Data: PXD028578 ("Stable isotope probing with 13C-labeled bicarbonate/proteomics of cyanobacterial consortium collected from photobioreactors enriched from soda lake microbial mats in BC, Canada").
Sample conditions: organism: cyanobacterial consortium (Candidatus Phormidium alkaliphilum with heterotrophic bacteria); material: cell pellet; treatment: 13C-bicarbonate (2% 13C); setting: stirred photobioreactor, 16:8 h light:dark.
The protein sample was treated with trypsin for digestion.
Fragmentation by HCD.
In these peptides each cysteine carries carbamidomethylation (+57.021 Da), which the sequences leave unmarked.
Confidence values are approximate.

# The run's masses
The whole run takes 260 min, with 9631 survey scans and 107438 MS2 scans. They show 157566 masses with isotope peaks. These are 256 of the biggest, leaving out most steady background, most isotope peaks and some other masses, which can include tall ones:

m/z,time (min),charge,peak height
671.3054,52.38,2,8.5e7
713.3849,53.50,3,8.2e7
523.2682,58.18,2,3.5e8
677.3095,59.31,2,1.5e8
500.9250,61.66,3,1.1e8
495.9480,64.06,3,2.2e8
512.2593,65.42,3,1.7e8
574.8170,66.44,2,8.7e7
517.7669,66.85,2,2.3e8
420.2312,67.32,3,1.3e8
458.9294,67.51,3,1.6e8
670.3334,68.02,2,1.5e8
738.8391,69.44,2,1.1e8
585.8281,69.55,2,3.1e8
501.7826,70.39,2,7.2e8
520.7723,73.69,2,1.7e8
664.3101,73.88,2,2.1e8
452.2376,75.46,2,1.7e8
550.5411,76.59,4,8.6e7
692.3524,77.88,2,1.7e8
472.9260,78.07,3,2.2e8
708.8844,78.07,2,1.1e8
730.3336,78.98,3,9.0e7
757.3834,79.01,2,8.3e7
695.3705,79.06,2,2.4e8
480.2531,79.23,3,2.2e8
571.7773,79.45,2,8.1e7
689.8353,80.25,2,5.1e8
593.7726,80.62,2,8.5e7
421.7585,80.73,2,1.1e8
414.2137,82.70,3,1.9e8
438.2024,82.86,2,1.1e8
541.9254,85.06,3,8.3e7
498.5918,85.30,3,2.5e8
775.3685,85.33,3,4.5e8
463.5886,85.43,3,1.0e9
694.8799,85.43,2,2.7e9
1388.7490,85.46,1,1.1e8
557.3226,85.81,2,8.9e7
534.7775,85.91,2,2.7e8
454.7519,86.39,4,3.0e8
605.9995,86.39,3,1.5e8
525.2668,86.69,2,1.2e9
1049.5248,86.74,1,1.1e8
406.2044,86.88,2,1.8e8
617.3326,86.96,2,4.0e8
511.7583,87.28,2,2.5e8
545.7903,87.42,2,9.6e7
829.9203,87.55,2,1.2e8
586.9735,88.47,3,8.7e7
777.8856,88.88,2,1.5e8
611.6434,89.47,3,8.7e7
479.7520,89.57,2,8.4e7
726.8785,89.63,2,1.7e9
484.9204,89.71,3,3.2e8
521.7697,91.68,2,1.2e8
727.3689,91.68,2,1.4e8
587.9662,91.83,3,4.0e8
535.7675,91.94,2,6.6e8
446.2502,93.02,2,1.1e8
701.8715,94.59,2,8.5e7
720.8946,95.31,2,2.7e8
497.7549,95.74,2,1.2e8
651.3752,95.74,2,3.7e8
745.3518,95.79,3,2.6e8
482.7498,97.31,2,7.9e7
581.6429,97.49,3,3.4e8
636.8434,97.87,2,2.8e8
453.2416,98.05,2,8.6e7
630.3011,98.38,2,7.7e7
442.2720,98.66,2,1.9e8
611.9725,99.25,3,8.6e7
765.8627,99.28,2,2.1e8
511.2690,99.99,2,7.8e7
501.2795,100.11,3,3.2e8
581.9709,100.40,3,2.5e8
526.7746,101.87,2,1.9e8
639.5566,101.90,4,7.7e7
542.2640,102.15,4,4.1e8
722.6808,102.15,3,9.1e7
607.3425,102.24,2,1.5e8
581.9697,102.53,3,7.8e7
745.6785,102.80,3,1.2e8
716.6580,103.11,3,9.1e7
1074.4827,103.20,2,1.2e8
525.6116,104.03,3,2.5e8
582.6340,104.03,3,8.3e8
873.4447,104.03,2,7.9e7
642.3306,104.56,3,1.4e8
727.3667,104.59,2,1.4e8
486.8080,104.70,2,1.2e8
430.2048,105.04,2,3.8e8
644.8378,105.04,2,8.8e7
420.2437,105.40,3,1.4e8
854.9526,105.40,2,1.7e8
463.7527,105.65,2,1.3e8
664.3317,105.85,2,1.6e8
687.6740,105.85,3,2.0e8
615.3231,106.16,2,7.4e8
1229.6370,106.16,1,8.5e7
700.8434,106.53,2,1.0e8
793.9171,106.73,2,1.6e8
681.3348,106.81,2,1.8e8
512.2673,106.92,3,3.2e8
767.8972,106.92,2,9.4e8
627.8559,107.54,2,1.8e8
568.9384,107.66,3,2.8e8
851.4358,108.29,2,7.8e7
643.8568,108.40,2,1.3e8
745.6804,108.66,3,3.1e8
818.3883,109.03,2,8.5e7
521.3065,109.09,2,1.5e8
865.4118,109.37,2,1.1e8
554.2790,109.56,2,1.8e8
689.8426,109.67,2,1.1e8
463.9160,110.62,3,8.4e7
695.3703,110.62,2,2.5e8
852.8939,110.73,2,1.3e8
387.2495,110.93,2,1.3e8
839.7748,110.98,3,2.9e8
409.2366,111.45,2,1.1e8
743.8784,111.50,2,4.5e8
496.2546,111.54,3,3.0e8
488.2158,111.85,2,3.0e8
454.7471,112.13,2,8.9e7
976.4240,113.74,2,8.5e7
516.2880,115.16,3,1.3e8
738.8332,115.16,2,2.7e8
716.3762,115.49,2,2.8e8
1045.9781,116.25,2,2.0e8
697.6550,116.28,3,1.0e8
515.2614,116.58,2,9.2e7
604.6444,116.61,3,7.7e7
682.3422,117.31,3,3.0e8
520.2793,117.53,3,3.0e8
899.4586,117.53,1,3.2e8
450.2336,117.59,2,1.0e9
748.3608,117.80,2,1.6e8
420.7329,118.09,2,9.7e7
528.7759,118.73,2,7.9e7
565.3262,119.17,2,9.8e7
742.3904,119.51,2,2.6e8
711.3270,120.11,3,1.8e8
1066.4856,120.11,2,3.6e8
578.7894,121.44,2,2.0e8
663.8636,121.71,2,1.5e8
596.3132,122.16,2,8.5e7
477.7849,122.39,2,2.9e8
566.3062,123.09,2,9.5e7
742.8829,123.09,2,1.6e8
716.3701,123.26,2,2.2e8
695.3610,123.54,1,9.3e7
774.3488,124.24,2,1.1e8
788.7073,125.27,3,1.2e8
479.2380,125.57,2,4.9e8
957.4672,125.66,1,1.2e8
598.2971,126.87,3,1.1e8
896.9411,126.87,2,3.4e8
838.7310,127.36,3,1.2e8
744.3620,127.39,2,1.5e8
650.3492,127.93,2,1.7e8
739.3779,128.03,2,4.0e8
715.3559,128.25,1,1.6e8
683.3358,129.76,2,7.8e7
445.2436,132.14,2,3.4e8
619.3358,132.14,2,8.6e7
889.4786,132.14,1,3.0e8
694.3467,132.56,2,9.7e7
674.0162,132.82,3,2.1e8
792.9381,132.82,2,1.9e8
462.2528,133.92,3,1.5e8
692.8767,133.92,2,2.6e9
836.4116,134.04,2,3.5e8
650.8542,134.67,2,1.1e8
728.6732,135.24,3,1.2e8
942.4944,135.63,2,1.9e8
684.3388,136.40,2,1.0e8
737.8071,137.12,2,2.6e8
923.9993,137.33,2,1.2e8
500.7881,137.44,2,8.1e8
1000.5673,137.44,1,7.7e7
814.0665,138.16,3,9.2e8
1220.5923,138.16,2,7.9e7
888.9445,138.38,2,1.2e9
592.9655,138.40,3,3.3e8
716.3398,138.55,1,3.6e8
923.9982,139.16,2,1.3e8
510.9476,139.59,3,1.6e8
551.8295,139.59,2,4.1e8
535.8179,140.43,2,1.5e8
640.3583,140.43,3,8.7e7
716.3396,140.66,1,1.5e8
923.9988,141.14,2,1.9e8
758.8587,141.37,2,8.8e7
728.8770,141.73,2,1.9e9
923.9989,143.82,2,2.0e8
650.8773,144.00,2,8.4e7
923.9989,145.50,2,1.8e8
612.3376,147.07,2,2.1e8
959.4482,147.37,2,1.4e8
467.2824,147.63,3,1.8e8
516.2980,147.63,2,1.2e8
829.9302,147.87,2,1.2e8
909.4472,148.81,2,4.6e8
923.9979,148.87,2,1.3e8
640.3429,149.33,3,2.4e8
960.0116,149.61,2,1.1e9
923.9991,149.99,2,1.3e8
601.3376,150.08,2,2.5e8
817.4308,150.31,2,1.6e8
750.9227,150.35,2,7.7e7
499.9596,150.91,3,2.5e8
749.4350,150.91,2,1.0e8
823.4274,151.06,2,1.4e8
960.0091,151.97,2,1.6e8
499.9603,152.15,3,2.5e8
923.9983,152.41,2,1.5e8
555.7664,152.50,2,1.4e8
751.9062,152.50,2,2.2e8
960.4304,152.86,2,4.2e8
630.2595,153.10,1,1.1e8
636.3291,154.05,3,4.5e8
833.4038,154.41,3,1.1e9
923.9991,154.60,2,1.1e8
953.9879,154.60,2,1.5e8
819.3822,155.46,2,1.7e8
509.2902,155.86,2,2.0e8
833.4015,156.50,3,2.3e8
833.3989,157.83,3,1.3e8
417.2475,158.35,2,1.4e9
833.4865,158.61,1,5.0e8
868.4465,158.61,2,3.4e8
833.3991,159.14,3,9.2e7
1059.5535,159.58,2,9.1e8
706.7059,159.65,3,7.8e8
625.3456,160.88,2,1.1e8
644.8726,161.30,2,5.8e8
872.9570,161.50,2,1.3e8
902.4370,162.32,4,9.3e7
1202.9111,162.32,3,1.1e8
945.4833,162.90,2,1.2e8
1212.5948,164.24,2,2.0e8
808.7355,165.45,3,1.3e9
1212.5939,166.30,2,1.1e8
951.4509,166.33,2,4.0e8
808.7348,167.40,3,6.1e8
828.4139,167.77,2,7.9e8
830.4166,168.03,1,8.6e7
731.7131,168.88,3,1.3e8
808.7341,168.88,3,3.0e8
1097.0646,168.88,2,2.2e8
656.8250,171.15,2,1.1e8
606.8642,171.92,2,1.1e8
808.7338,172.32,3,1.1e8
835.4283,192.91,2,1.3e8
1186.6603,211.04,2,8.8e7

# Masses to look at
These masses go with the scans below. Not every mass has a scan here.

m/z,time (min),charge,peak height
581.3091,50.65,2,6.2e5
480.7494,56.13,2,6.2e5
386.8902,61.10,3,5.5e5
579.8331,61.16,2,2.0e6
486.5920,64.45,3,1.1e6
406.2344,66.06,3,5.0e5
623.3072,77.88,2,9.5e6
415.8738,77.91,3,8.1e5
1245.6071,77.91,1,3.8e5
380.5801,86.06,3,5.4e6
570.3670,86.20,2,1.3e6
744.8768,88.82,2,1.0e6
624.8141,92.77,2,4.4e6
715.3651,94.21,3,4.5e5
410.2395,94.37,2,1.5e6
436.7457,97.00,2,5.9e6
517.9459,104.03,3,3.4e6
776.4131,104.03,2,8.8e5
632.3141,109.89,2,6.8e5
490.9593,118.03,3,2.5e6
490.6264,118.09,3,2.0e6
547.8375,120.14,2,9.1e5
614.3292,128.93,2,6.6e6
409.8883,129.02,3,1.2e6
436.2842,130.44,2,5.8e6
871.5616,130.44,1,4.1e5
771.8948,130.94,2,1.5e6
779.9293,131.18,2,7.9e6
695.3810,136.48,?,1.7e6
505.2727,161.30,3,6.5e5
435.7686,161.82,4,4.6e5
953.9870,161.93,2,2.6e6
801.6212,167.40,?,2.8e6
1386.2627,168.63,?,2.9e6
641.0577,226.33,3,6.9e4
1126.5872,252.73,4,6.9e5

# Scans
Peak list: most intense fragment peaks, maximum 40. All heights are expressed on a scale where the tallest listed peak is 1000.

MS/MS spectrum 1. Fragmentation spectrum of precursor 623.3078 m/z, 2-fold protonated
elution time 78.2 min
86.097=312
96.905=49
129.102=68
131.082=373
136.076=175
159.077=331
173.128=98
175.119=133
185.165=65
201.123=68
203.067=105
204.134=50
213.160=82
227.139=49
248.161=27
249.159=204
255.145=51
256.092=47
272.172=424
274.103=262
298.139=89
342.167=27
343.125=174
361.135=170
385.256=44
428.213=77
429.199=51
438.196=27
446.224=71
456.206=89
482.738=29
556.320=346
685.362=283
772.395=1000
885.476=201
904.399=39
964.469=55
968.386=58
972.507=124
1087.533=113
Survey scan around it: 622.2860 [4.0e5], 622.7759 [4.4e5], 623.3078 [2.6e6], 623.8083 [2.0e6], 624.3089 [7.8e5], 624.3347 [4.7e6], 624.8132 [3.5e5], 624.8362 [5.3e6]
Fragment annotation: 772.395 = y7 | 272.172 = y2 | 131.082 = a2 | 556.320 = y5 | 159.077 = b2 | 86.097 = L/I immonium | 685.362 = y6 | 274.103 = b3 | 885.476 = y8 | 343.125 = b4-H2O | 361.135 = b4 | 175.119 = y1 | 972.507 = y9 | 1087.533 = y10 | 203.067 = int DS | 173.128 = int SL-CO | 456.206 = b5-H2O | 201.123 = int SL | 255.145 = y2-NH3 | 256.092 = b3-H2O | 385.256 = y3
Ranking:
1. SADSLSEGNIPR | 99%

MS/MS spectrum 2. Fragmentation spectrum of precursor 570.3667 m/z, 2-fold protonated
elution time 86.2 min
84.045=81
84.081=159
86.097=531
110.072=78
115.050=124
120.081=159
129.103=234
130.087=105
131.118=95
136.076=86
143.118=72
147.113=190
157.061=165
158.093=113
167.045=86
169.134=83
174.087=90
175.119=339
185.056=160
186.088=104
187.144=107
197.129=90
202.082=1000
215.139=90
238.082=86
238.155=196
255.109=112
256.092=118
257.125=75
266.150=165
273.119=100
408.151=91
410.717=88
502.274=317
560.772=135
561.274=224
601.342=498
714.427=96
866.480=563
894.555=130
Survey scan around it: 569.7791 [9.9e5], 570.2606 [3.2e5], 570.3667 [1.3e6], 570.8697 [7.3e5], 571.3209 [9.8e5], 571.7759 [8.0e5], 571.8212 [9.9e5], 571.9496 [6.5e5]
Fragment annotation: 86.097 = L/I immonium | 129.103 = y1-H2O | 147.113 = y1 | 84.081 = K-NH3 immonium | 894.555 = b9 | 130.087 = y1-NH3
Ranking:
1. LRGVLNVAAVK | 60%

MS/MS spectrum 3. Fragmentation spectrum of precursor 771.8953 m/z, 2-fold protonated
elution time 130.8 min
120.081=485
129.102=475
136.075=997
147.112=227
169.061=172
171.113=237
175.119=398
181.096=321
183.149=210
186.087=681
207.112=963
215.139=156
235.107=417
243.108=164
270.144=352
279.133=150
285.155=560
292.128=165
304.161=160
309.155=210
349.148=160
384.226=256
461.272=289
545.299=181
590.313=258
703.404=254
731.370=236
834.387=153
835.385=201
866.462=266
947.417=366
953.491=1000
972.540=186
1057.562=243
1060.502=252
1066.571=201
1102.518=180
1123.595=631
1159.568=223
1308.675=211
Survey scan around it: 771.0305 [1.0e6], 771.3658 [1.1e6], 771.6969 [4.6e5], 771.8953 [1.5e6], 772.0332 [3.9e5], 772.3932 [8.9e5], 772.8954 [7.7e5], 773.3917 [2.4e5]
Fragment annotation: 186.087 = b2 | 285.155 = b3 | 129.102 = y1-H2O | 947.417 = y9 | 384.226 = b4 | 1060.502 = y10 | 147.112 = y1 | 1159.568 = y11 | 169.061 = b2-NH3
Ranking:
1. ANVVVIGAQWGDEGK | 90%

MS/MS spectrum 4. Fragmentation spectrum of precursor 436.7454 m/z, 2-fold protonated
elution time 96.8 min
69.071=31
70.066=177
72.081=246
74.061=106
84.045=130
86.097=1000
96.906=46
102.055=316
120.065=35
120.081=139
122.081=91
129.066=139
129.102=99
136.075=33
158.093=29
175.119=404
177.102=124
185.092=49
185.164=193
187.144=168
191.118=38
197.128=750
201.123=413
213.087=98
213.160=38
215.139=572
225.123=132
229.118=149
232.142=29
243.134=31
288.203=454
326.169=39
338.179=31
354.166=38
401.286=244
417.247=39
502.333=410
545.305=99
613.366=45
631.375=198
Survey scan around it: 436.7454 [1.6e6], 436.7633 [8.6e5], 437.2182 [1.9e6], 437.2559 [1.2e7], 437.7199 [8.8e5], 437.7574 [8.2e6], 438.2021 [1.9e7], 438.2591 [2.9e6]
Fragment annotation: 86.097 = L/I immonium | 288.203 = y2 | 201.123 = a2 | 175.119 = y1 | 102.055 = E immonium | 72.081 = V immonium | 229.118 = b2 | 84.045 = E-H2O immonium | 545.305 = y4 | 417.247 = y3 | 158.093 = y1-NH3
Ranking:
1. DLVQEIR | 95%

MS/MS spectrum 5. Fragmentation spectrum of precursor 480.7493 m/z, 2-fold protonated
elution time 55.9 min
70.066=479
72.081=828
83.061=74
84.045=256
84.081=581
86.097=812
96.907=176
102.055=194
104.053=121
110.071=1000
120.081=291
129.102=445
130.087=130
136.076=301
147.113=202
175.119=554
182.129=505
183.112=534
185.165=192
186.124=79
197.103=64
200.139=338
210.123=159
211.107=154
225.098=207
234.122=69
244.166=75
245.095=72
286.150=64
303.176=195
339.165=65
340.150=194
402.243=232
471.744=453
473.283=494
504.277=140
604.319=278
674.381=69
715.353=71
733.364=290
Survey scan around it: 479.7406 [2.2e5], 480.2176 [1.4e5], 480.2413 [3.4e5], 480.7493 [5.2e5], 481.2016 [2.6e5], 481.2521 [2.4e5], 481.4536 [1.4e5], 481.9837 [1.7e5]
Fragment annotation: 72.081 = V immonium | 175.119 = y1 | 473.283 = y4 | 471.744 = precursor-H2O++ | 200.139 = a2 | 733.364 = y6 | 604.319 = y5 | 84.045 = E-H2O immonium | 402.243 = y3 | 303.176 = y2 | 340.150 = b3-NH3 | 102.055 = E immonium | 210.123 = b2-H2O | 211.107 = b2-NH3 | 104.053 = M immonium | 715.353 = y6-H2O | 339.165 = b3-H2O | 286.150 = y2-NH3
Ranking:
1. QVEMAVQR | 99%

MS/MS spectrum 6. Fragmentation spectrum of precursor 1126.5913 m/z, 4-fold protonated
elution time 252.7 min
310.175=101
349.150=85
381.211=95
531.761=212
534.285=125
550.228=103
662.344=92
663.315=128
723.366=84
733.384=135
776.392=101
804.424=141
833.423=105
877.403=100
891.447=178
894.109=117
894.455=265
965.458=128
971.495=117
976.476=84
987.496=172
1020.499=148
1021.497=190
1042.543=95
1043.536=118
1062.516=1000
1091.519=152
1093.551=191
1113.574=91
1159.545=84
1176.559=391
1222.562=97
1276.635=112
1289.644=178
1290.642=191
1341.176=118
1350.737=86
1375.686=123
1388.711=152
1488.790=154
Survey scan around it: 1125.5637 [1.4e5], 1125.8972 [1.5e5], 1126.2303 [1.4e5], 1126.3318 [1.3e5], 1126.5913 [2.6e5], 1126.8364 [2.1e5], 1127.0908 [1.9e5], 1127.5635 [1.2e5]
Fragment annotation: 1062.516 = y10 | 1176.559 = y11 | 531.761 = y10++ | 1290.642 = y12 isotope | 1289.644 = y12 | 1388.711 = y13 | 663.315 = int PSYMAI | 965.458 = y9 | 833.423 = b8 | 550.228 = int PSYMA | 776.392 = y7-H2O | 310.175 = y2 | 381.211 = y3 | 349.150 = int NAY | 723.366 = y6
Ranking:
1. GIPSYMAILLDMPLRDVEQIVYFNAYVVLNPGNADNLAYK at M+3 | 55%

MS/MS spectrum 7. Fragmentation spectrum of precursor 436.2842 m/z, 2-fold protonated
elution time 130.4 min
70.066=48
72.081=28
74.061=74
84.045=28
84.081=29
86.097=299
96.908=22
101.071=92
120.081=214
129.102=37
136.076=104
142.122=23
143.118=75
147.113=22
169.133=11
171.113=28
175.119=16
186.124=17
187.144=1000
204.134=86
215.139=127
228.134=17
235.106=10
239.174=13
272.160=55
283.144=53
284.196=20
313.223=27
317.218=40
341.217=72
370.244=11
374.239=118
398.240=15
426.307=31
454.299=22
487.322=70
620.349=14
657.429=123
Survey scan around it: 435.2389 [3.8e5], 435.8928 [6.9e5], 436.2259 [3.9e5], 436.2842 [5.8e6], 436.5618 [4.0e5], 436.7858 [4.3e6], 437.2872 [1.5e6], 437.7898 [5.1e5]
Fragment annotation: 187.144 = a2 | 86.097 = L/I immonium | 215.139 = b2 | 657.429 = y7 | 374.239 = y4 | 204.134 = y2 | 143.118 = int LG-CO | 74.061 = a1 | 341.217 = int GLIG | 487.322 = y5 | 272.160 = b3 | 317.218 = y3 | 129.102 = y1-H2O | 84.081 = K-NH3 immonium | 171.113 = int LG | 147.113 = y1 | 284.196 = int LGL | 186.124 = y2-H2O | 228.134 = int GLG
Ranking:
1. TLGLIGLGK | 90%
2. TLGIIGLGK | 10%

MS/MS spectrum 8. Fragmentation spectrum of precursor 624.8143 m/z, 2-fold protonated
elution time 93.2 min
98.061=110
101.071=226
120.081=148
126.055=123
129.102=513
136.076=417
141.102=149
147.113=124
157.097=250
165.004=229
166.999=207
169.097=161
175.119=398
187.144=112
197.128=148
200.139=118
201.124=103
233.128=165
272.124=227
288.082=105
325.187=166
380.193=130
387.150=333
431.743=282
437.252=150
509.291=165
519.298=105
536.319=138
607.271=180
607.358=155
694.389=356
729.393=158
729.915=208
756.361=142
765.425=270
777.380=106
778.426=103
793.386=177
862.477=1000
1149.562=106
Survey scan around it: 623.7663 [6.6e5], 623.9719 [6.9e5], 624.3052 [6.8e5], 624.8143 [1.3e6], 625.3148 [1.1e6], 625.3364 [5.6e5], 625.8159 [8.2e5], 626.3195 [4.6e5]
Fragment annotation: 862.477 = y8 | 129.102 = a2 | 136.076 = Y immonium | 175.119 = y1 | 694.389 = y6 | 387.150 = b4 | 431.743 = y8++ | 765.425 = y7 | 157.097 = b2 | 272.124 = b3 | 169.097 = int PA | 607.358 = y5 | 437.252 = y3 | 141.102 = int PA-CO | 536.319 = y4 | 1149.562 = y11 | 519.298 = y4-NH3 | 288.082 = int GDD
Ranking:
1. VGDDPASAVYVR | 99%

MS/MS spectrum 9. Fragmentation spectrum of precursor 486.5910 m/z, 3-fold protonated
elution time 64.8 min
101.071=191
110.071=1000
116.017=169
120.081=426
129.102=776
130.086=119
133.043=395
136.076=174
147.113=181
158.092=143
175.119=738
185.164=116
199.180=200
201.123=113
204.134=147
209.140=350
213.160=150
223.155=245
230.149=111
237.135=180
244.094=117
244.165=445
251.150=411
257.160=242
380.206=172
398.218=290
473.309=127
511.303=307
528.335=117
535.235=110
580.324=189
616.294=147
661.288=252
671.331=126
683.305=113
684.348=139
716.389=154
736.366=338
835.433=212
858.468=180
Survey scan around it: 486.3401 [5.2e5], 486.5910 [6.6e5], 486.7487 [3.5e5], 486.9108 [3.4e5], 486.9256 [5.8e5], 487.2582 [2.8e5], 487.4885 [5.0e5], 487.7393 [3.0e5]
Fragment annotation: 110.071 = H immonium | 129.102 = y1-H2O | 244.165 = y2 | 120.081 = F immonium | 251.150 = b2 | 133.043 = C(cam) immonium | 511.303 = b4 | 398.218 = b3 | 223.155 = a2 | 101.071 = Q immonium | 147.113 = y1 | 380.206 = b3-H2O | 716.389 = y6 | 473.309 = y4 | 671.331 = b5 | 130.086 = y1-NH3 | 244.094 = int DQ | 230.149 = int TK
Ranking:
1. HLFLCADQTKPK | 99%

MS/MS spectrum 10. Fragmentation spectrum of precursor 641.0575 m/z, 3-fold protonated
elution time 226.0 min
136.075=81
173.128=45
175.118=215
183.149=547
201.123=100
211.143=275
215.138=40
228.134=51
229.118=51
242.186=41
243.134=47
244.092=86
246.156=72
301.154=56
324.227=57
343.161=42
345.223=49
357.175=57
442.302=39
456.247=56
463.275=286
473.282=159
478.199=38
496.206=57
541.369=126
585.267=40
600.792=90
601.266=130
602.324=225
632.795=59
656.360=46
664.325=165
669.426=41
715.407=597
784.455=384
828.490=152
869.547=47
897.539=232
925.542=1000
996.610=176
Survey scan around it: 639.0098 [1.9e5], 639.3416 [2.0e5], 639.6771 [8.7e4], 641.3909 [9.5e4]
Fragment annotation: 925.542 = y8 | 715.407 = y6 | 183.149 = int PI-CO | 784.455 = b7 | 463.275 = y8++ | 211.143 = int PI | 897.539 = b8 | 602.324 = y5 | 175.118 = y1 | 996.610 = b9 | 473.282 = y4 | 828.490 = y7 | 541.369 = b5 | 201.123 = int IS | 244.092 = int QD | 246.156 = y2 | 324.227 = int PIL | 357.175 = int QDL | 456.247 = int LVQD | 229.118 = int DL | 228.134 = int VQ | 345.223 = y3 | 243.134 = int LE | 869.547 = a8 | 173.128 = int IS-CO | 343.161 = int VQD | 669.426 = b6 | 242.186 = b2 | 215.138 = int LE-CO | 442.302 = b4
Ranking:
1. KISLVQDLVPILEQVAR | 99%

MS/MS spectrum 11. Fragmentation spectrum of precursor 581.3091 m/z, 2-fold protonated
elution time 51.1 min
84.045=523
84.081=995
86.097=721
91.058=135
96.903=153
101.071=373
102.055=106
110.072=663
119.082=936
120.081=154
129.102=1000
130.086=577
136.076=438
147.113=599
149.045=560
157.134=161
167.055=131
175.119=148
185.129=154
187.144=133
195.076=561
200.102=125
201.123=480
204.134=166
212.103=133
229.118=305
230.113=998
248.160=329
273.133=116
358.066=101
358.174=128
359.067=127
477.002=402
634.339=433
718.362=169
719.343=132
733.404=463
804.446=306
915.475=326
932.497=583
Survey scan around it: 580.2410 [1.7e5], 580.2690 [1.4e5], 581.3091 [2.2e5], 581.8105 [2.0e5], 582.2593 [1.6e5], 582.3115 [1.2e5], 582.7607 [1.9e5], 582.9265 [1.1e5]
Fragment annotation: 129.102 = y1-H2O | 230.113 = b2 | 84.081 = K-NH3 immonium | 86.097 = L/I immonium | 147.113 = y1 | 932.497 = y9 | 130.086 = y1-NH3 | 84.045 = E-H2O immonium | 733.404 = y7 | 634.339 = y6 | 101.071 = Q immonium | 248.160 = y2 | 915.475 = y9-NH3 | 804.446 = y8 | 212.103 = b2-H2O | 358.174 = b3 | 102.055 = E immonium
Ranking:
1. TQQAVGSIETK | 99%

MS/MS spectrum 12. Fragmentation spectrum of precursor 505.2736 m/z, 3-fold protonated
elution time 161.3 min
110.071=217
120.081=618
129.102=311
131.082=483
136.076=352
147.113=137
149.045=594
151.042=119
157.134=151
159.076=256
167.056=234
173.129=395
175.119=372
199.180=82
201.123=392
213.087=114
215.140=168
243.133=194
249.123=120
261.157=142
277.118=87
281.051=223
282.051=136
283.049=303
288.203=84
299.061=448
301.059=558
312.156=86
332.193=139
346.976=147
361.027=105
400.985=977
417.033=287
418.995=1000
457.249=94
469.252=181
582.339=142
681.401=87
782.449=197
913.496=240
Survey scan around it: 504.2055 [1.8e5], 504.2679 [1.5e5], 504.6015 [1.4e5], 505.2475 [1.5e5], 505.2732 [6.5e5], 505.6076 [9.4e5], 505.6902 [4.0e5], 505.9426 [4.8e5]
Fragment annotation: 131.082 = y3++ | 129.102 = y1-H2O | 159.076 = b2 | 913.496 = y9 | 110.071 = H immonium | 782.449 = y8 | 469.252 = y5 | 582.339 = y6 | 261.157 = y3 | 332.193 = y4 | 147.113 = y1 | 457.249 = y9++ | 681.401 = y7
Ranking:
1. SALETVMTVLHAGGK | 99%

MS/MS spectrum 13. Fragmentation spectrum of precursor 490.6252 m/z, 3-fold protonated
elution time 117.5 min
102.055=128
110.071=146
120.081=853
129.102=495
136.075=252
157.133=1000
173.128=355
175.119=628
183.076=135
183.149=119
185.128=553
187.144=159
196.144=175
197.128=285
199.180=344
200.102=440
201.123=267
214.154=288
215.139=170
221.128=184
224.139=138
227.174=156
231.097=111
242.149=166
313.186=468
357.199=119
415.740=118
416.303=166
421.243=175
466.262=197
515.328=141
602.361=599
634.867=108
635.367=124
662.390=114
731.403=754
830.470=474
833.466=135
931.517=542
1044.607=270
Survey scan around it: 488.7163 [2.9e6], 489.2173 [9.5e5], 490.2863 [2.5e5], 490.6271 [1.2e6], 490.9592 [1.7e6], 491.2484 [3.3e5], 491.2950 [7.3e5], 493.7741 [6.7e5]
Fragment annotation: 157.133 = a2 | 731.403 = y6 | 175.119 = y1 | 602.361 = y5 | 185.128 = b2 | 931.517 = y8 | 830.470 = y7 | 313.186 = b3 | 200.102 = int AQ | 173.128 = int TV-CO | 199.180 = int LL-CO | 214.154 = int QL-CO | 197.128 = int LT-H2O | 1044.607 = y9 | 201.123 = int TV | 466.262 = y8++ | 215.139 = int LT | 242.149 = int QL | 187.144 = int LT-CO | 227.174 = int LL | 102.055 = E immonium | 635.367 = y11-NH3++ isotope | 357.199 = y6-H2O++ | 415.740 = y7++ | 634.867 = y11-NH3++
Ranking:
1. LAQLLTVEGELKR | 90%

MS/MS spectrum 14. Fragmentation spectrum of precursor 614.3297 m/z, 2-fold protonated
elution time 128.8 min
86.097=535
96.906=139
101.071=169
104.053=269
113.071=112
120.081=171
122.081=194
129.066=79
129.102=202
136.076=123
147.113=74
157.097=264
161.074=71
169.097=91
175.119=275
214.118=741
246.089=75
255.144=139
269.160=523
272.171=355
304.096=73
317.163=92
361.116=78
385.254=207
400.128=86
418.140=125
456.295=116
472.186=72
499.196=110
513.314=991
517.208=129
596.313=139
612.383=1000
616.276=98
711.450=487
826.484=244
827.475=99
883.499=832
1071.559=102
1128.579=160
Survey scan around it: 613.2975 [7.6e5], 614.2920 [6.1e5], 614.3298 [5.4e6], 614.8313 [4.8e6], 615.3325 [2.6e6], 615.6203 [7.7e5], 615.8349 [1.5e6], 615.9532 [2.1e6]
Fragment annotation: 612.383 = y6 | 513.314 = y5 | 883.499 = y9 | 214.118 = b3 | 86.097 = L/I immonium | 711.450 = y7 | 272.171 = y2 | 175.119 = y1 | 104.053 = M immonium | 157.097 = b2 | 826.484 = y8 | 385.254 = y3 | 129.102 = a2 | 101.071 = int GA-CO | 1128.579 = y12 | 255.144 = y2-NH3 | 517.208 = b6 | 456.295 = y4 | 499.196 = b6-H2O | 1071.559 = y11 | 616.276 = b7 | 129.066 = int GA | 361.116 = int GMGD | 246.089 = int GGM | 304.096 = int MGD
Ranking:
1. VGGMGDVVGALPR | 99%

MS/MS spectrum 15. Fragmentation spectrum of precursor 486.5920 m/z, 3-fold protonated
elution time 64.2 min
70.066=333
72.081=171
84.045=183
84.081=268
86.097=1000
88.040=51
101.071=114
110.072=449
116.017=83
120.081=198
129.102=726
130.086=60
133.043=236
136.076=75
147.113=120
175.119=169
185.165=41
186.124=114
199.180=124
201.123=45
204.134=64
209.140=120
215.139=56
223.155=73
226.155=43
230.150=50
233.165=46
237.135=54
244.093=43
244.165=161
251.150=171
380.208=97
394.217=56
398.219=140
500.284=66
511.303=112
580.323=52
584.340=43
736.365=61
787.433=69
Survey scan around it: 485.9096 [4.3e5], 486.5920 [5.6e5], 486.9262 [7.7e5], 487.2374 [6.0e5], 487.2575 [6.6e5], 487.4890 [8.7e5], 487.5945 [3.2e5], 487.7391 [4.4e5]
The same precursor as scan 9. The peaks in common include scan 9's b2, b3, b4, y1 and y2.
Fragment annotation: 86.097 = L/I immonium | 129.102 = y1-H2O | 110.072 = H immonium | 70.066 = P immonium | 84.081 = K-NH3 immonium | 133.043 = C(cam) immonium | 120.081 = F immonium | 84.045 = Q-NH3 immonium | 251.150 = b2 | 244.165 = y2 | 398.219 = b3 | 147.113 = y1 | 101.071 = Q immonium | 511.303 = b4 | 380.208 = b3-H2O | 223.155 = a2 | 787.433 = y7 | 130.086 = y1-NH3 | 394.217 = y7++ | 88.040 = D immonium | 230.150 = int TK | 244.093 = int DQ | 226.155 = y2-H2O | 584.340 = y5-NH3
Ranking:
1. HLFLCADQTKPK | 99%

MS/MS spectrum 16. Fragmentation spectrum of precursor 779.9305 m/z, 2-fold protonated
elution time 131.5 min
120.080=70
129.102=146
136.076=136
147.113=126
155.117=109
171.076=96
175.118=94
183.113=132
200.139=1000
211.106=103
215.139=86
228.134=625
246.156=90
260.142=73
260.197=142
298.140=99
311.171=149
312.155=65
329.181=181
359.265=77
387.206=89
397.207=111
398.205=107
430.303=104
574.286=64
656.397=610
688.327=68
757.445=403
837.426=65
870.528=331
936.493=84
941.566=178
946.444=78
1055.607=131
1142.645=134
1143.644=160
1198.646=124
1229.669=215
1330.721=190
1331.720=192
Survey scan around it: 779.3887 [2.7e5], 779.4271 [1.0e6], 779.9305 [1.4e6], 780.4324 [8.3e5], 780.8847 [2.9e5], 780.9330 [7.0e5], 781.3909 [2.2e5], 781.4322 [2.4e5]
Fragment annotation: 200.139 = a2 | 228.134 = b2 | 656.397 = y6 | 757.445 = y7 | 870.528 = y8 | 1229.669 = y12 | 1331.720 = y13 isotope | 1330.721 = y13 | 329.181 = b3 | 941.566 = y9 | 1143.644 = y11 isotope | 311.171 = b3-H2O | 129.102 = y1-H2O | 260.197 = y2 | 1142.645 = y11 | 1055.607 = y10 | 147.113 = y1 | 397.207 = int PEAV | 398.205 = b4-H2O | 430.303 = y4 | 211.106 = b2-NH3 | 298.140 = int PEA | 215.139 = int LT | 359.265 = y3 | 688.327 = b7 | 312.155 = b3-NH3
Ranking:
1. NLTSSNALTPEAVLK at M+1 | 99%

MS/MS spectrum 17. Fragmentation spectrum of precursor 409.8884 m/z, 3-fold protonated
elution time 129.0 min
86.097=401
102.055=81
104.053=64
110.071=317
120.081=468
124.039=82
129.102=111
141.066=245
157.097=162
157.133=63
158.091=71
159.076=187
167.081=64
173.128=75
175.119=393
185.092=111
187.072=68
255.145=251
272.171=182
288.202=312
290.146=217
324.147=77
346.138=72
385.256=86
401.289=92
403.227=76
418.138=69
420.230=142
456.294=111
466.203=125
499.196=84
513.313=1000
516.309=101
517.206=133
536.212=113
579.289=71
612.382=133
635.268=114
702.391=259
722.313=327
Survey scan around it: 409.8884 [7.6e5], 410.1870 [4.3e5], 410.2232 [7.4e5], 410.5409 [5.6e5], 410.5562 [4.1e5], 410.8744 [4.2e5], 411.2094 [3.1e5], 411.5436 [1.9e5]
Same neutral mass as scan 14, at another charge and at about the same time. Recurring here: that scan's b2, b6, y1, y2, y3, y4, y5 and y6.
Fragment annotation: 513.313 = y5 | 86.097 = L/I immonium | 175.119 = y1 | 255.145 = y2-NH3 | 272.171 = y2 | 157.097 = b2 | 612.382 = y6 | 517.206 = b6 | 129.102 = a2 | 456.294 = y4 | 385.256 = y3 | 499.196 = b6-H2O | 158.091 = y1-NH3 | 104.053 = M immonium
Ranking:
1. VGGMGDVVGALPR | 99%

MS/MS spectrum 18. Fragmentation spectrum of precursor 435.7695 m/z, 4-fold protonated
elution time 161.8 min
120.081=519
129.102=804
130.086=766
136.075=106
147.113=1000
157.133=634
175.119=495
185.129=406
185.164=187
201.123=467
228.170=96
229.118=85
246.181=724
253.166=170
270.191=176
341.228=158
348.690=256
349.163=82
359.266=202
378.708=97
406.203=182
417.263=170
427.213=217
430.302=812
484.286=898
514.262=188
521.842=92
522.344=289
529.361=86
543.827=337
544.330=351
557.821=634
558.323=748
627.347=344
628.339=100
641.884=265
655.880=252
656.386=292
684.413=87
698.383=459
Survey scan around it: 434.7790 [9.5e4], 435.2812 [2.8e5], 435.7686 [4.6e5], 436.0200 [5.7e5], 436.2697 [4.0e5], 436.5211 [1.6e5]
Fragment annotation: 147.113 = y1 | 484.286 = b8++ | 430.302 = y4 | 129.102 = y1-H2O | 130.086 = y1-NH3 | 558.323 = b9++ isotope | 246.181 = y2 | 557.821 = b9++ | 157.133 = a2 | 120.081 = F immonium | 201.123 = int DI-CO | 698.383 = b6 | 185.129 = b2 | 656.386 = b11++ isotope | 655.880 = b11++ | 359.266 = y3 | 514.262 = int RLED | 270.191 = int LR | 417.263 = int IRF | 341.228 = b3 | 228.170 = y2-H2O | 521.842 = y9++ | 229.118 = int DI
Ranking:
1. ALRLEDIRFPVALVK | 99%

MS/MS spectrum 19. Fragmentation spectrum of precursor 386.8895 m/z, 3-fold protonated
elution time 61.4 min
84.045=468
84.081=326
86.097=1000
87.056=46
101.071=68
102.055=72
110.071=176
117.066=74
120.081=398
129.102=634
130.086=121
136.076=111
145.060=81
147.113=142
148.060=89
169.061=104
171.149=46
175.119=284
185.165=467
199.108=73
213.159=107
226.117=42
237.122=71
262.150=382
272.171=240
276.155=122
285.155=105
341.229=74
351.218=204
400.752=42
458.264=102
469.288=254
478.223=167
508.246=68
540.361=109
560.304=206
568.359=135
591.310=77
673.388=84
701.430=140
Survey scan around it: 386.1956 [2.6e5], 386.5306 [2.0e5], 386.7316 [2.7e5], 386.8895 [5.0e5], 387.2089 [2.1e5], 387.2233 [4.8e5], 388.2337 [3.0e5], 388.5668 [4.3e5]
Fragment annotation: 86.097 = L/I immonium | 84.045 = Q-NH3 immonium | 262.150 = y2 | 175.119 = y1 | 469.288 = b4 | 478.223 = y4 | 568.359 = b5 | 540.361 = a5 | 591.310 = y5 | 341.229 = b3 | 101.071 = Q immonium
Ranking:
1. RIAQVLTDSR | 99%

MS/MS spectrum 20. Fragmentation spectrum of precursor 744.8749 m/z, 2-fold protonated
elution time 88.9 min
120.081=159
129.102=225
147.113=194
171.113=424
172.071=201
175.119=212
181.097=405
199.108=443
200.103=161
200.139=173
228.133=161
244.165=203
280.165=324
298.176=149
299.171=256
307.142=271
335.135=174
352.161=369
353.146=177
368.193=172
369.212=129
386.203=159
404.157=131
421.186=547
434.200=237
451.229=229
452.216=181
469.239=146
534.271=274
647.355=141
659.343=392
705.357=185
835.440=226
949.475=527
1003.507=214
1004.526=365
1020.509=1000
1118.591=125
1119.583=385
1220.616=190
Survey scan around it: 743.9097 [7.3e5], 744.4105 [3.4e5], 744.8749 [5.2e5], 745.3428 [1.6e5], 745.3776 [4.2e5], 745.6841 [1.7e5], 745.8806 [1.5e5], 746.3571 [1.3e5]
Fragment annotation: 1020.509 = y9 | 421.186 = y3 | 949.475 = y8 | 199.108 = int PT | 171.113 = int VA | 181.097 = int PT-H2O | 659.343 = y12++ | 1119.583 = y10 | 352.161 = b4-H2O | 280.165 = int PTV-H2O | 534.271 = y4 | 307.142 = y2 | 451.229 = b5-H2O | 835.440 = y7 | 129.102 = y1-H2O | 172.071 = b2 | 147.113 = y1 | 1220.616 = y11 | 452.216 = b5-NH3 | 353.146 = b4-NH3 | 200.139 = int LN-CO | 228.133 = int LN | 386.203 = int TVAN | 298.176 = int PTV | 469.239 = b5 | 647.355 = y5 | 404.157 = y3-NH3 | 369.212 = int PTVA
Ranking:
1. GNPTVANSTLLNCK | 99%

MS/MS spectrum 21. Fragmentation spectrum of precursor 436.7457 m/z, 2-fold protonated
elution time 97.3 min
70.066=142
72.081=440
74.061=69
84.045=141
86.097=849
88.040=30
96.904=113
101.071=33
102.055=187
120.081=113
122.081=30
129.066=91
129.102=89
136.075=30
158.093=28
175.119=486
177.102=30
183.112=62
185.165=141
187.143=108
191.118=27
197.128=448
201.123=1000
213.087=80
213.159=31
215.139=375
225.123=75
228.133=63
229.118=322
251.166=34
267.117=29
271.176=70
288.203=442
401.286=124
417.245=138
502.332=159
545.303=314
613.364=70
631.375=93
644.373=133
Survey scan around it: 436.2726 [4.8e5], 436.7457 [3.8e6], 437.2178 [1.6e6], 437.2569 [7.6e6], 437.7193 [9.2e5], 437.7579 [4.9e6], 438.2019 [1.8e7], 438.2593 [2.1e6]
Same precursor as scan 4. Recurring here: scan 4's b2, y1, y2, y3 and y4.
Fragment annotation: 201.123 = a2 | 86.097 = L/I immonium | 175.119 = y1 | 288.203 = y2 | 72.081 = V immonium | 229.118 = b2 | 545.303 = y4 | 102.055 = E immonium | 185.165 = int LV-CO | 84.045 = E-H2O immonium | 417.245 = y3 | 644.373 = y5 | 271.176 = y2-NH3 | 228.133 = int VQ | 101.071 = Q immonium | 213.159 = int LV | 88.040 = a1 | 158.093 = y1-NH3
Ranking:
1. DLVQEIR | 98%

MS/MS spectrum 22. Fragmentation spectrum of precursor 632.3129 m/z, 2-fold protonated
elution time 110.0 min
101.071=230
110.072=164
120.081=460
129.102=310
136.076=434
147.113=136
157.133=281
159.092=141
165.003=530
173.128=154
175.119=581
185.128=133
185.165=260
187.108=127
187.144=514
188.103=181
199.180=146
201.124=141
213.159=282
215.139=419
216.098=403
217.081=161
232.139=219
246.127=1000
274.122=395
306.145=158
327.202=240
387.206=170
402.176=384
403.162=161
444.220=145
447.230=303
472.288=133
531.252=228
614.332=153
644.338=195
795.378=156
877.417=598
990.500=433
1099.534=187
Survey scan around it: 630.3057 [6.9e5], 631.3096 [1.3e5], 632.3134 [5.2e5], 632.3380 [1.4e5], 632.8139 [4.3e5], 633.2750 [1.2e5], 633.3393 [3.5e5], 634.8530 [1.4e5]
Fragment annotation: 246.127 = a2 | 877.417 = y8 | 175.119 = y1 | 990.500 = y9 | 274.122 = b2 | 387.206 = b3
Ranking:
1. CLLGCDAVTVR | 90%

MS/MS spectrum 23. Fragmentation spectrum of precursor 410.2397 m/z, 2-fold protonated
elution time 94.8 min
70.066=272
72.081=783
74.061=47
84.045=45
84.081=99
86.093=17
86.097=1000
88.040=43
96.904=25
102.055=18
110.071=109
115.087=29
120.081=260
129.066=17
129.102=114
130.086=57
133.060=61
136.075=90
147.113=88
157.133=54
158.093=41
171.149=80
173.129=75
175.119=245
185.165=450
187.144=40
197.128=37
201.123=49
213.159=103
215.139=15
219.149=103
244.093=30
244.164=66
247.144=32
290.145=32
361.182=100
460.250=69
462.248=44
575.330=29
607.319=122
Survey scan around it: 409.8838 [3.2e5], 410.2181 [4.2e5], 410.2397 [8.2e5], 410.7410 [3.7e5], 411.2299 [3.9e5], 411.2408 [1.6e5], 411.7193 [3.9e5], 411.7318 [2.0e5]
Fragment annotation: 86.097 = L/I immonium | 72.081 = V immonium | 185.165 = a2 | 120.081 = F immonium | 175.119 = y1 | 607.319 = y5 | 213.159 = b2 | 219.149 = int VF-CO | 361.182 = y3 | 460.250 = y4 | 88.040 = D immonium | 158.093 = y1-NH3 | 290.145 = y2 | 247.144 = int VF
Ranking:
1. LVFVADR | 98%

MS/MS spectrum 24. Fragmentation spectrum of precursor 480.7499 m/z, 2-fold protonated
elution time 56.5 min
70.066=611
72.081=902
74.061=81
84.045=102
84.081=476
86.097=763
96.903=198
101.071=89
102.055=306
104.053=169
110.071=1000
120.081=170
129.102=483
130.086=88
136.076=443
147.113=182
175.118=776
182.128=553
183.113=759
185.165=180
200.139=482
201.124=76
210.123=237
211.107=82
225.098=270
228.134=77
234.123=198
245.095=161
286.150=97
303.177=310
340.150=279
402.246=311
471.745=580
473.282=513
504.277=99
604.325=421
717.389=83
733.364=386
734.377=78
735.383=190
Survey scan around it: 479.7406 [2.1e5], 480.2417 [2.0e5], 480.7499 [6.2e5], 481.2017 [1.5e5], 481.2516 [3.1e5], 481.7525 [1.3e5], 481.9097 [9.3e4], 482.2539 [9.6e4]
The same precursor as scan 5. Shared peaks include scan 5's y1, y2, y3, y4, y5 and y6.
Fragment annotation: 72.081 = V immonium | 175.118 = y1 | 471.745 = precursor-H2O++ | 473.282 = y4 | 200.139 = a2 | 604.325 = y5 | 733.364 = y6 | 402.246 = y3 | 303.177 = y2 | 102.055 = E immonium | 340.150 = b3-NH3 | 210.123 = b2-H2O | 104.053 = M immonium | 84.045 = E-H2O immonium | 286.150 = y2-NH3 | 101.071 = a1 | 211.107 = b2-NH3 | 228.134 = b2
Ranking:
1. QVEMAVQR | 99%

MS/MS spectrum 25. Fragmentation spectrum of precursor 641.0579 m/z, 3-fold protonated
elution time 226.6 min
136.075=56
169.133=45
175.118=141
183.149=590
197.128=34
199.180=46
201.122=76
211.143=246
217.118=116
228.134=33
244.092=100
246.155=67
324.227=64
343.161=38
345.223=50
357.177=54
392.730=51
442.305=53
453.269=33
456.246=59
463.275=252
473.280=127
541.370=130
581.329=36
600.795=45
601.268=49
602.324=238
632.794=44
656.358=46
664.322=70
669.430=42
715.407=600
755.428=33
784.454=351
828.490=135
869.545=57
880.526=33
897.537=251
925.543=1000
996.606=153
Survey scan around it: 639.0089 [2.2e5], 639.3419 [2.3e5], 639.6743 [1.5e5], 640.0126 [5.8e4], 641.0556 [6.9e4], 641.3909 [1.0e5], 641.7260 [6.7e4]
The same precursor as scan 10. The peaks in common include that scan's y2, y3, y4, y5, y6, y7, y8 and y8++.
Fragment annotation: 925.543 = y8 | 715.407 = y6 | 183.149 = int PI-CO | 784.454 = b7 | 463.275 = y8++ | 897.537 = b8 | 211.143 = int PI | 602.324 = y5 | 996.606 = b9 | 175.118 = y1 | 828.490 = y7 | 541.370 = b5 | 473.280 = y4 | 244.092 = int QD | 201.122 = int IS | 246.155 = y2 | 324.227 = int PIL | 456.246 = int LVQD | 869.545 = a8 | 357.177 = int QDL | 442.305 = b4 | 392.730 = b7++ | 345.223 = y3 | 169.133 = int VP-CO | 669.430 = b6 | 343.161 = int VQD | 581.329 = int PILEQ | 197.128 = int VP | 453.269 = int PILE | 228.134 = int VQ
Ranking:
1. KISLVQDLVPILEQVAR | 90%

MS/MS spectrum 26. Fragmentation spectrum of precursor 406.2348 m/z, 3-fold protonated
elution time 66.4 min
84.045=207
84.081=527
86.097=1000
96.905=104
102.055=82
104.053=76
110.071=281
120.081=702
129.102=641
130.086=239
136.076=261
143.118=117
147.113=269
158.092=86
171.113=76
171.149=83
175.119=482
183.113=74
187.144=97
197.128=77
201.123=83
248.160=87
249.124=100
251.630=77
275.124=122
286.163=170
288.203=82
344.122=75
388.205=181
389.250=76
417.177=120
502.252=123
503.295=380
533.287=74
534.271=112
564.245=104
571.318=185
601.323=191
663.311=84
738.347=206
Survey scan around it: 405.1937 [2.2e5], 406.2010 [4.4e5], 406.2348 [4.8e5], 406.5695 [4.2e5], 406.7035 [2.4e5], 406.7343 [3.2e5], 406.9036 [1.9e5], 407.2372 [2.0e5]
Fragment annotation: 86.097 = L/I immonium | 175.119 = y1 | 503.295 = y4 | 110.071 = H immonium | 601.323 = b5 | 388.205 = b3 | 502.252 = b4 | 275.124 = b2 | 158.092 = y1-NH3 | 288.203 = y2 | 251.630 = b4++ | 389.250 = y3
Ranking:
1. HHLNVINTIR | 99%

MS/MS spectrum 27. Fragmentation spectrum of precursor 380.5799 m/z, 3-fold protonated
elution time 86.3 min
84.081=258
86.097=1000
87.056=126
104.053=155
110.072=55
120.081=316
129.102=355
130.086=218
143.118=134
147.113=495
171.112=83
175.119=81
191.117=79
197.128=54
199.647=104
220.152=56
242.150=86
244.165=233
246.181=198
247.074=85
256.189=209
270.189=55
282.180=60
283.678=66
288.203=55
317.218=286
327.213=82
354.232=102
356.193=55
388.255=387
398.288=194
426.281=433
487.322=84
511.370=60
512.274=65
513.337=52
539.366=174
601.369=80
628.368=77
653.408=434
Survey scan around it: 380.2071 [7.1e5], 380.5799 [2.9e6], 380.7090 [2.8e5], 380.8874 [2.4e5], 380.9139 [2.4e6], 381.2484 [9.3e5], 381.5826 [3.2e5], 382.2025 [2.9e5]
Fragment annotation: 86.097 = L/I immonium | 147.113 = y1 | 653.408 = b6 | 426.281 = b4 | 388.255 = y4 | 129.102 = y1-H2O | 317.218 = y3 | 84.081 = K-NH3 immonium | 244.165 = y5++ | 130.086 = y1-NH3 | 246.181 = y2 | 398.288 = a4 | 539.366 = b5 | 143.118 = int VA-CO | 87.056 = N immonium | 242.150 = int VAA | 487.322 = y5 | 171.112 = int VA | 327.213 = b3 | 601.369 = y6 | 511.370 = a5 | 356.193 = int NVAA | 270.189 = b2
Ranking:
1. LRGVLNVAAVK | 99%

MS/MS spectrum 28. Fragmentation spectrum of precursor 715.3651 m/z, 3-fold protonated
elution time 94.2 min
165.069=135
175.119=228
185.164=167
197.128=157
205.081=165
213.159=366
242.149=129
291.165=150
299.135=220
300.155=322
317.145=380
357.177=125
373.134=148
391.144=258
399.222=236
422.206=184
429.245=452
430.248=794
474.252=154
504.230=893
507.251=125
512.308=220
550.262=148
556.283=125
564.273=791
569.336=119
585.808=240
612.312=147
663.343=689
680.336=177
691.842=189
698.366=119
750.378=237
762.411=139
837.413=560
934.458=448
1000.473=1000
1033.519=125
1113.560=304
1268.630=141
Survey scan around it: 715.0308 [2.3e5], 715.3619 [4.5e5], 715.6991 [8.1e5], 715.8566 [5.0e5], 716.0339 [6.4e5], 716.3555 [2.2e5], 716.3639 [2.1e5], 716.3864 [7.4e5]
Fragment annotation: 564.273 = y6 | 663.343 = y7 | 934.458 = y10 | 175.119 = y1 | 680.336 = b6 | 474.252 = b9++ | 762.411 = y8 | 1033.519 = y11 | 507.251 = y5
Ranking:
1. LKEN[Deamidated]GHPVAYVGDVVGTGSSR at M+1 | 90%

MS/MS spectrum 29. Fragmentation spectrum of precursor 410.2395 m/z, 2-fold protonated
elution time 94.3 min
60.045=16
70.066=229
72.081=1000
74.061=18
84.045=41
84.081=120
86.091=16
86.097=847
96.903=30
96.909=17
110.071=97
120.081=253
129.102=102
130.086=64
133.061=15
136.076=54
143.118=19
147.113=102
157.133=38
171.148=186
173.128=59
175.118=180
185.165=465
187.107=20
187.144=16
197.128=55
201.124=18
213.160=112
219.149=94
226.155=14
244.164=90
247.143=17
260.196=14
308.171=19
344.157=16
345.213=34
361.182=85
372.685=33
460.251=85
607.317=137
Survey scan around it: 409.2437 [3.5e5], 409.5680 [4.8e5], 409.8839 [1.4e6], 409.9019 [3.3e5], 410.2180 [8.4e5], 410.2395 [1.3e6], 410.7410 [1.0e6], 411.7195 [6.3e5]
The same precursor as scan 23. Recurring here: that scan's b2, y1, y3, y4 and y5.
Fragment annotation: 72.081 = V immonium | 86.097 = L/I immonium | 185.165 = a2 | 120.081 = F immonium | 175.118 = y1 | 607.317 = y5 | 213.160 = b2 | 219.149 = int VF-CO | 361.182 = y3 | 460.251 = y4 | 247.143 = int VF | 344.157 = y3-NH3
Ranking:
1. LVFVADR | 95%

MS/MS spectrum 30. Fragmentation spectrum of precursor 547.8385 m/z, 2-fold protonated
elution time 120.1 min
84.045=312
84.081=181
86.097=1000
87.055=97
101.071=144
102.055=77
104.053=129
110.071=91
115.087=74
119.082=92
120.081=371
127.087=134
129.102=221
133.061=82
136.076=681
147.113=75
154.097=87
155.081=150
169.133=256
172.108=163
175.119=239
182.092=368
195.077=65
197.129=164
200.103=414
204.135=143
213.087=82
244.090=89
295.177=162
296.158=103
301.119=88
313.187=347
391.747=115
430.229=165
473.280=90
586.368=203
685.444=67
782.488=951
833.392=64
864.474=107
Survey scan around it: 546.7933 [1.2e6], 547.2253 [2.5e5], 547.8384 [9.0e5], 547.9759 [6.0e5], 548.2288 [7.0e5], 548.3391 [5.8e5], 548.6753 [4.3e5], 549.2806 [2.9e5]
Fragment annotation: 86.097 = L/I immonium | 782.488 = y7 | 200.103 = b2 | 182.092 = b2-H2O | 313.187 = b3 | 84.045 = Q-NH3 immonium | 169.133 = int PV-CO | 175.119 = y1 | 586.368 = y5 | 197.129 = int PV | 172.108 = a2 | 295.177 = b3-H2O | 101.071 = a1 | 391.747 = y7++ | 296.158 = b3-NH3 | 473.280 = y4
Ranking:
1. QAIPVILQGR | 99%

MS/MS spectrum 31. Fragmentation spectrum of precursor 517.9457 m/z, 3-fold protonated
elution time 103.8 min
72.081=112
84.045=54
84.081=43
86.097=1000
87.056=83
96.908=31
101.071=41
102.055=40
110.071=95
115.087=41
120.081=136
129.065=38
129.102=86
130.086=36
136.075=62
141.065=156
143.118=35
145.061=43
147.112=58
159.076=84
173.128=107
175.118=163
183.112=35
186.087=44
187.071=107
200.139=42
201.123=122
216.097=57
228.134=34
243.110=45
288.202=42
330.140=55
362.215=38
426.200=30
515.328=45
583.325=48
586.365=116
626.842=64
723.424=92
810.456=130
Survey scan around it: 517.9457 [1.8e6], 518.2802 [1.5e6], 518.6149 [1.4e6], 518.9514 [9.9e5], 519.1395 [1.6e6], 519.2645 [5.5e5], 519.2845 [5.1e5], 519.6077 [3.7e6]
Fragment annotation: 86.097 = L/I immonium | 175.118 = y1 | 810.456 = y7 | 201.123 = int LS | 586.365 = y5 | 187.071 = b2 | 173.128 = int LS-CO | 110.071 = H immonium | 723.424 = y6 | 159.076 = a2 | 87.056 = N immonium | 626.842 = y12++ | 216.097 = int SGA | 330.140 = int SGAN | 583.325 = y11++ | 515.328 = y4 | 243.110 = int GAN | 186.087 = int AN | 145.061 = int SG | 200.139 = int NL-CO | 288.202 = y2 | 101.071 = int GA-CO | 129.065 = int GA | 362.215 = y6++ | 183.112 = int LS-H2O | 228.134 = int NL | 426.200 = b5-H2O
Ranking:
1. ADLSGANLSHANLLR | 99%

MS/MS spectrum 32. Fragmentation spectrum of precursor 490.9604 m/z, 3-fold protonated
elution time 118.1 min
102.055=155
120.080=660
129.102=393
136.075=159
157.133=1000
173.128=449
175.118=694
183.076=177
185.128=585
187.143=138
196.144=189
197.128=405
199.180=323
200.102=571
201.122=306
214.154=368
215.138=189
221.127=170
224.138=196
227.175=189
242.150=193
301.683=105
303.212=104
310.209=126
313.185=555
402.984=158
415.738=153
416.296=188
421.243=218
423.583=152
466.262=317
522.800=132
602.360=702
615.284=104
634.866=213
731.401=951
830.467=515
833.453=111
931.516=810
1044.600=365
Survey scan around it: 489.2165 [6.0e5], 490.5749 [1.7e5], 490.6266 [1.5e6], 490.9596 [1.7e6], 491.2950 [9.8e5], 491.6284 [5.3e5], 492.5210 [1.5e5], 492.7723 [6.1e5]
Fragment annotation: 157.133 = a2 | 731.401 = y6 | 931.516 = y8 | 602.360 = y5 | 175.118 = y1 | 185.128 = b2 | 200.102 = int AQ | 313.185 = b3 | 830.467 = y7 | 173.128 = int TV-CO | 197.128 = int LT-H2O | 214.154 = int QL-CO | 1044.600 = y9 | 199.180 = int LL-CO | 466.262 = y8++ | 201.122 = int TV | 634.866 = y11-NH3++ | 242.150 = int QL | 215.138 = int LT | 227.175 = int LL | 416.296 = y3 | 102.055 = E immonium | 415.738 = y7++ | 187.143 = int LT-CO | 522.800 = y9++ | 301.683 = y5++ | 303.212 = y2
Ranking:
1. LAQLLTVEGELKR at M+1 | 99%

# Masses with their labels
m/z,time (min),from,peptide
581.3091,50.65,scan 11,TQQAVGSIETK
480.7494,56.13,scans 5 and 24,QVEMAVQR
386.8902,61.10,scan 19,RIAQVLTDSR
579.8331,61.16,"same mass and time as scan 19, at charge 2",RIAQVLTDSR
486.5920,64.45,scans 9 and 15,HLFLCADQTKPK
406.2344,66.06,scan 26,HHLNVINTIR
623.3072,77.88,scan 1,SADSLSEGNIPR
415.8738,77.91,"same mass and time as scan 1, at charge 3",SADSLSEGNIPR
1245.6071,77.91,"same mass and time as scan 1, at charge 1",SADSLSEGNIPR
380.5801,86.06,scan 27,LRGVLNVAAVK
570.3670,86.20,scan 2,LRGVLNVAAVK (uncertain)
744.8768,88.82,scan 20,GNPTVANSTLLNCK
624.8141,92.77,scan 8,VGDDPASAVYVR
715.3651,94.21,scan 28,LKEN[Deamidated]GHPVAYVGDVVGTGSSR at M+1
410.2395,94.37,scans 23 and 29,LVFVADR
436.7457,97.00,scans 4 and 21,DLVQEIR
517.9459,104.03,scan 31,ADLSGANLSHANLLR
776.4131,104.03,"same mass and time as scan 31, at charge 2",ADLSGANLSHANLLR
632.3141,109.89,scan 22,CLLGCDAVTVR
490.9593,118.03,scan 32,LAQLLTVEGELKR at M+1
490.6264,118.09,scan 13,LAQLLTVEGELKR
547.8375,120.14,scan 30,QAIPVILQGR
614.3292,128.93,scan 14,VGGMGDVVGALPR
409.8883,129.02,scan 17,VGGMGDVVGALPR
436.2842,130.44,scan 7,TLGLIGLGK
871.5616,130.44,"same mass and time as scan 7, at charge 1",TLGLIGLGK
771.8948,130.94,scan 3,ANVVVIGAQWGDEGK
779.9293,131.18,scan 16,NLTSSNALTPEAVLK at M+1
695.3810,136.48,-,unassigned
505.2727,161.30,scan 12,SALETVMTVLHAGGK
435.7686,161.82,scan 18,ALRLEDIRFPVALVK
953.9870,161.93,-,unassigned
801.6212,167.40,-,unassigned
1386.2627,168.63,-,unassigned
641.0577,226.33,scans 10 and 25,KISLVQDLVPILEQVAR
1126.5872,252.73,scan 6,GIPSYMAILLDMPLRDVEQIVYFNAYVVLNPGNADNLAYK at M+3 (uncertain)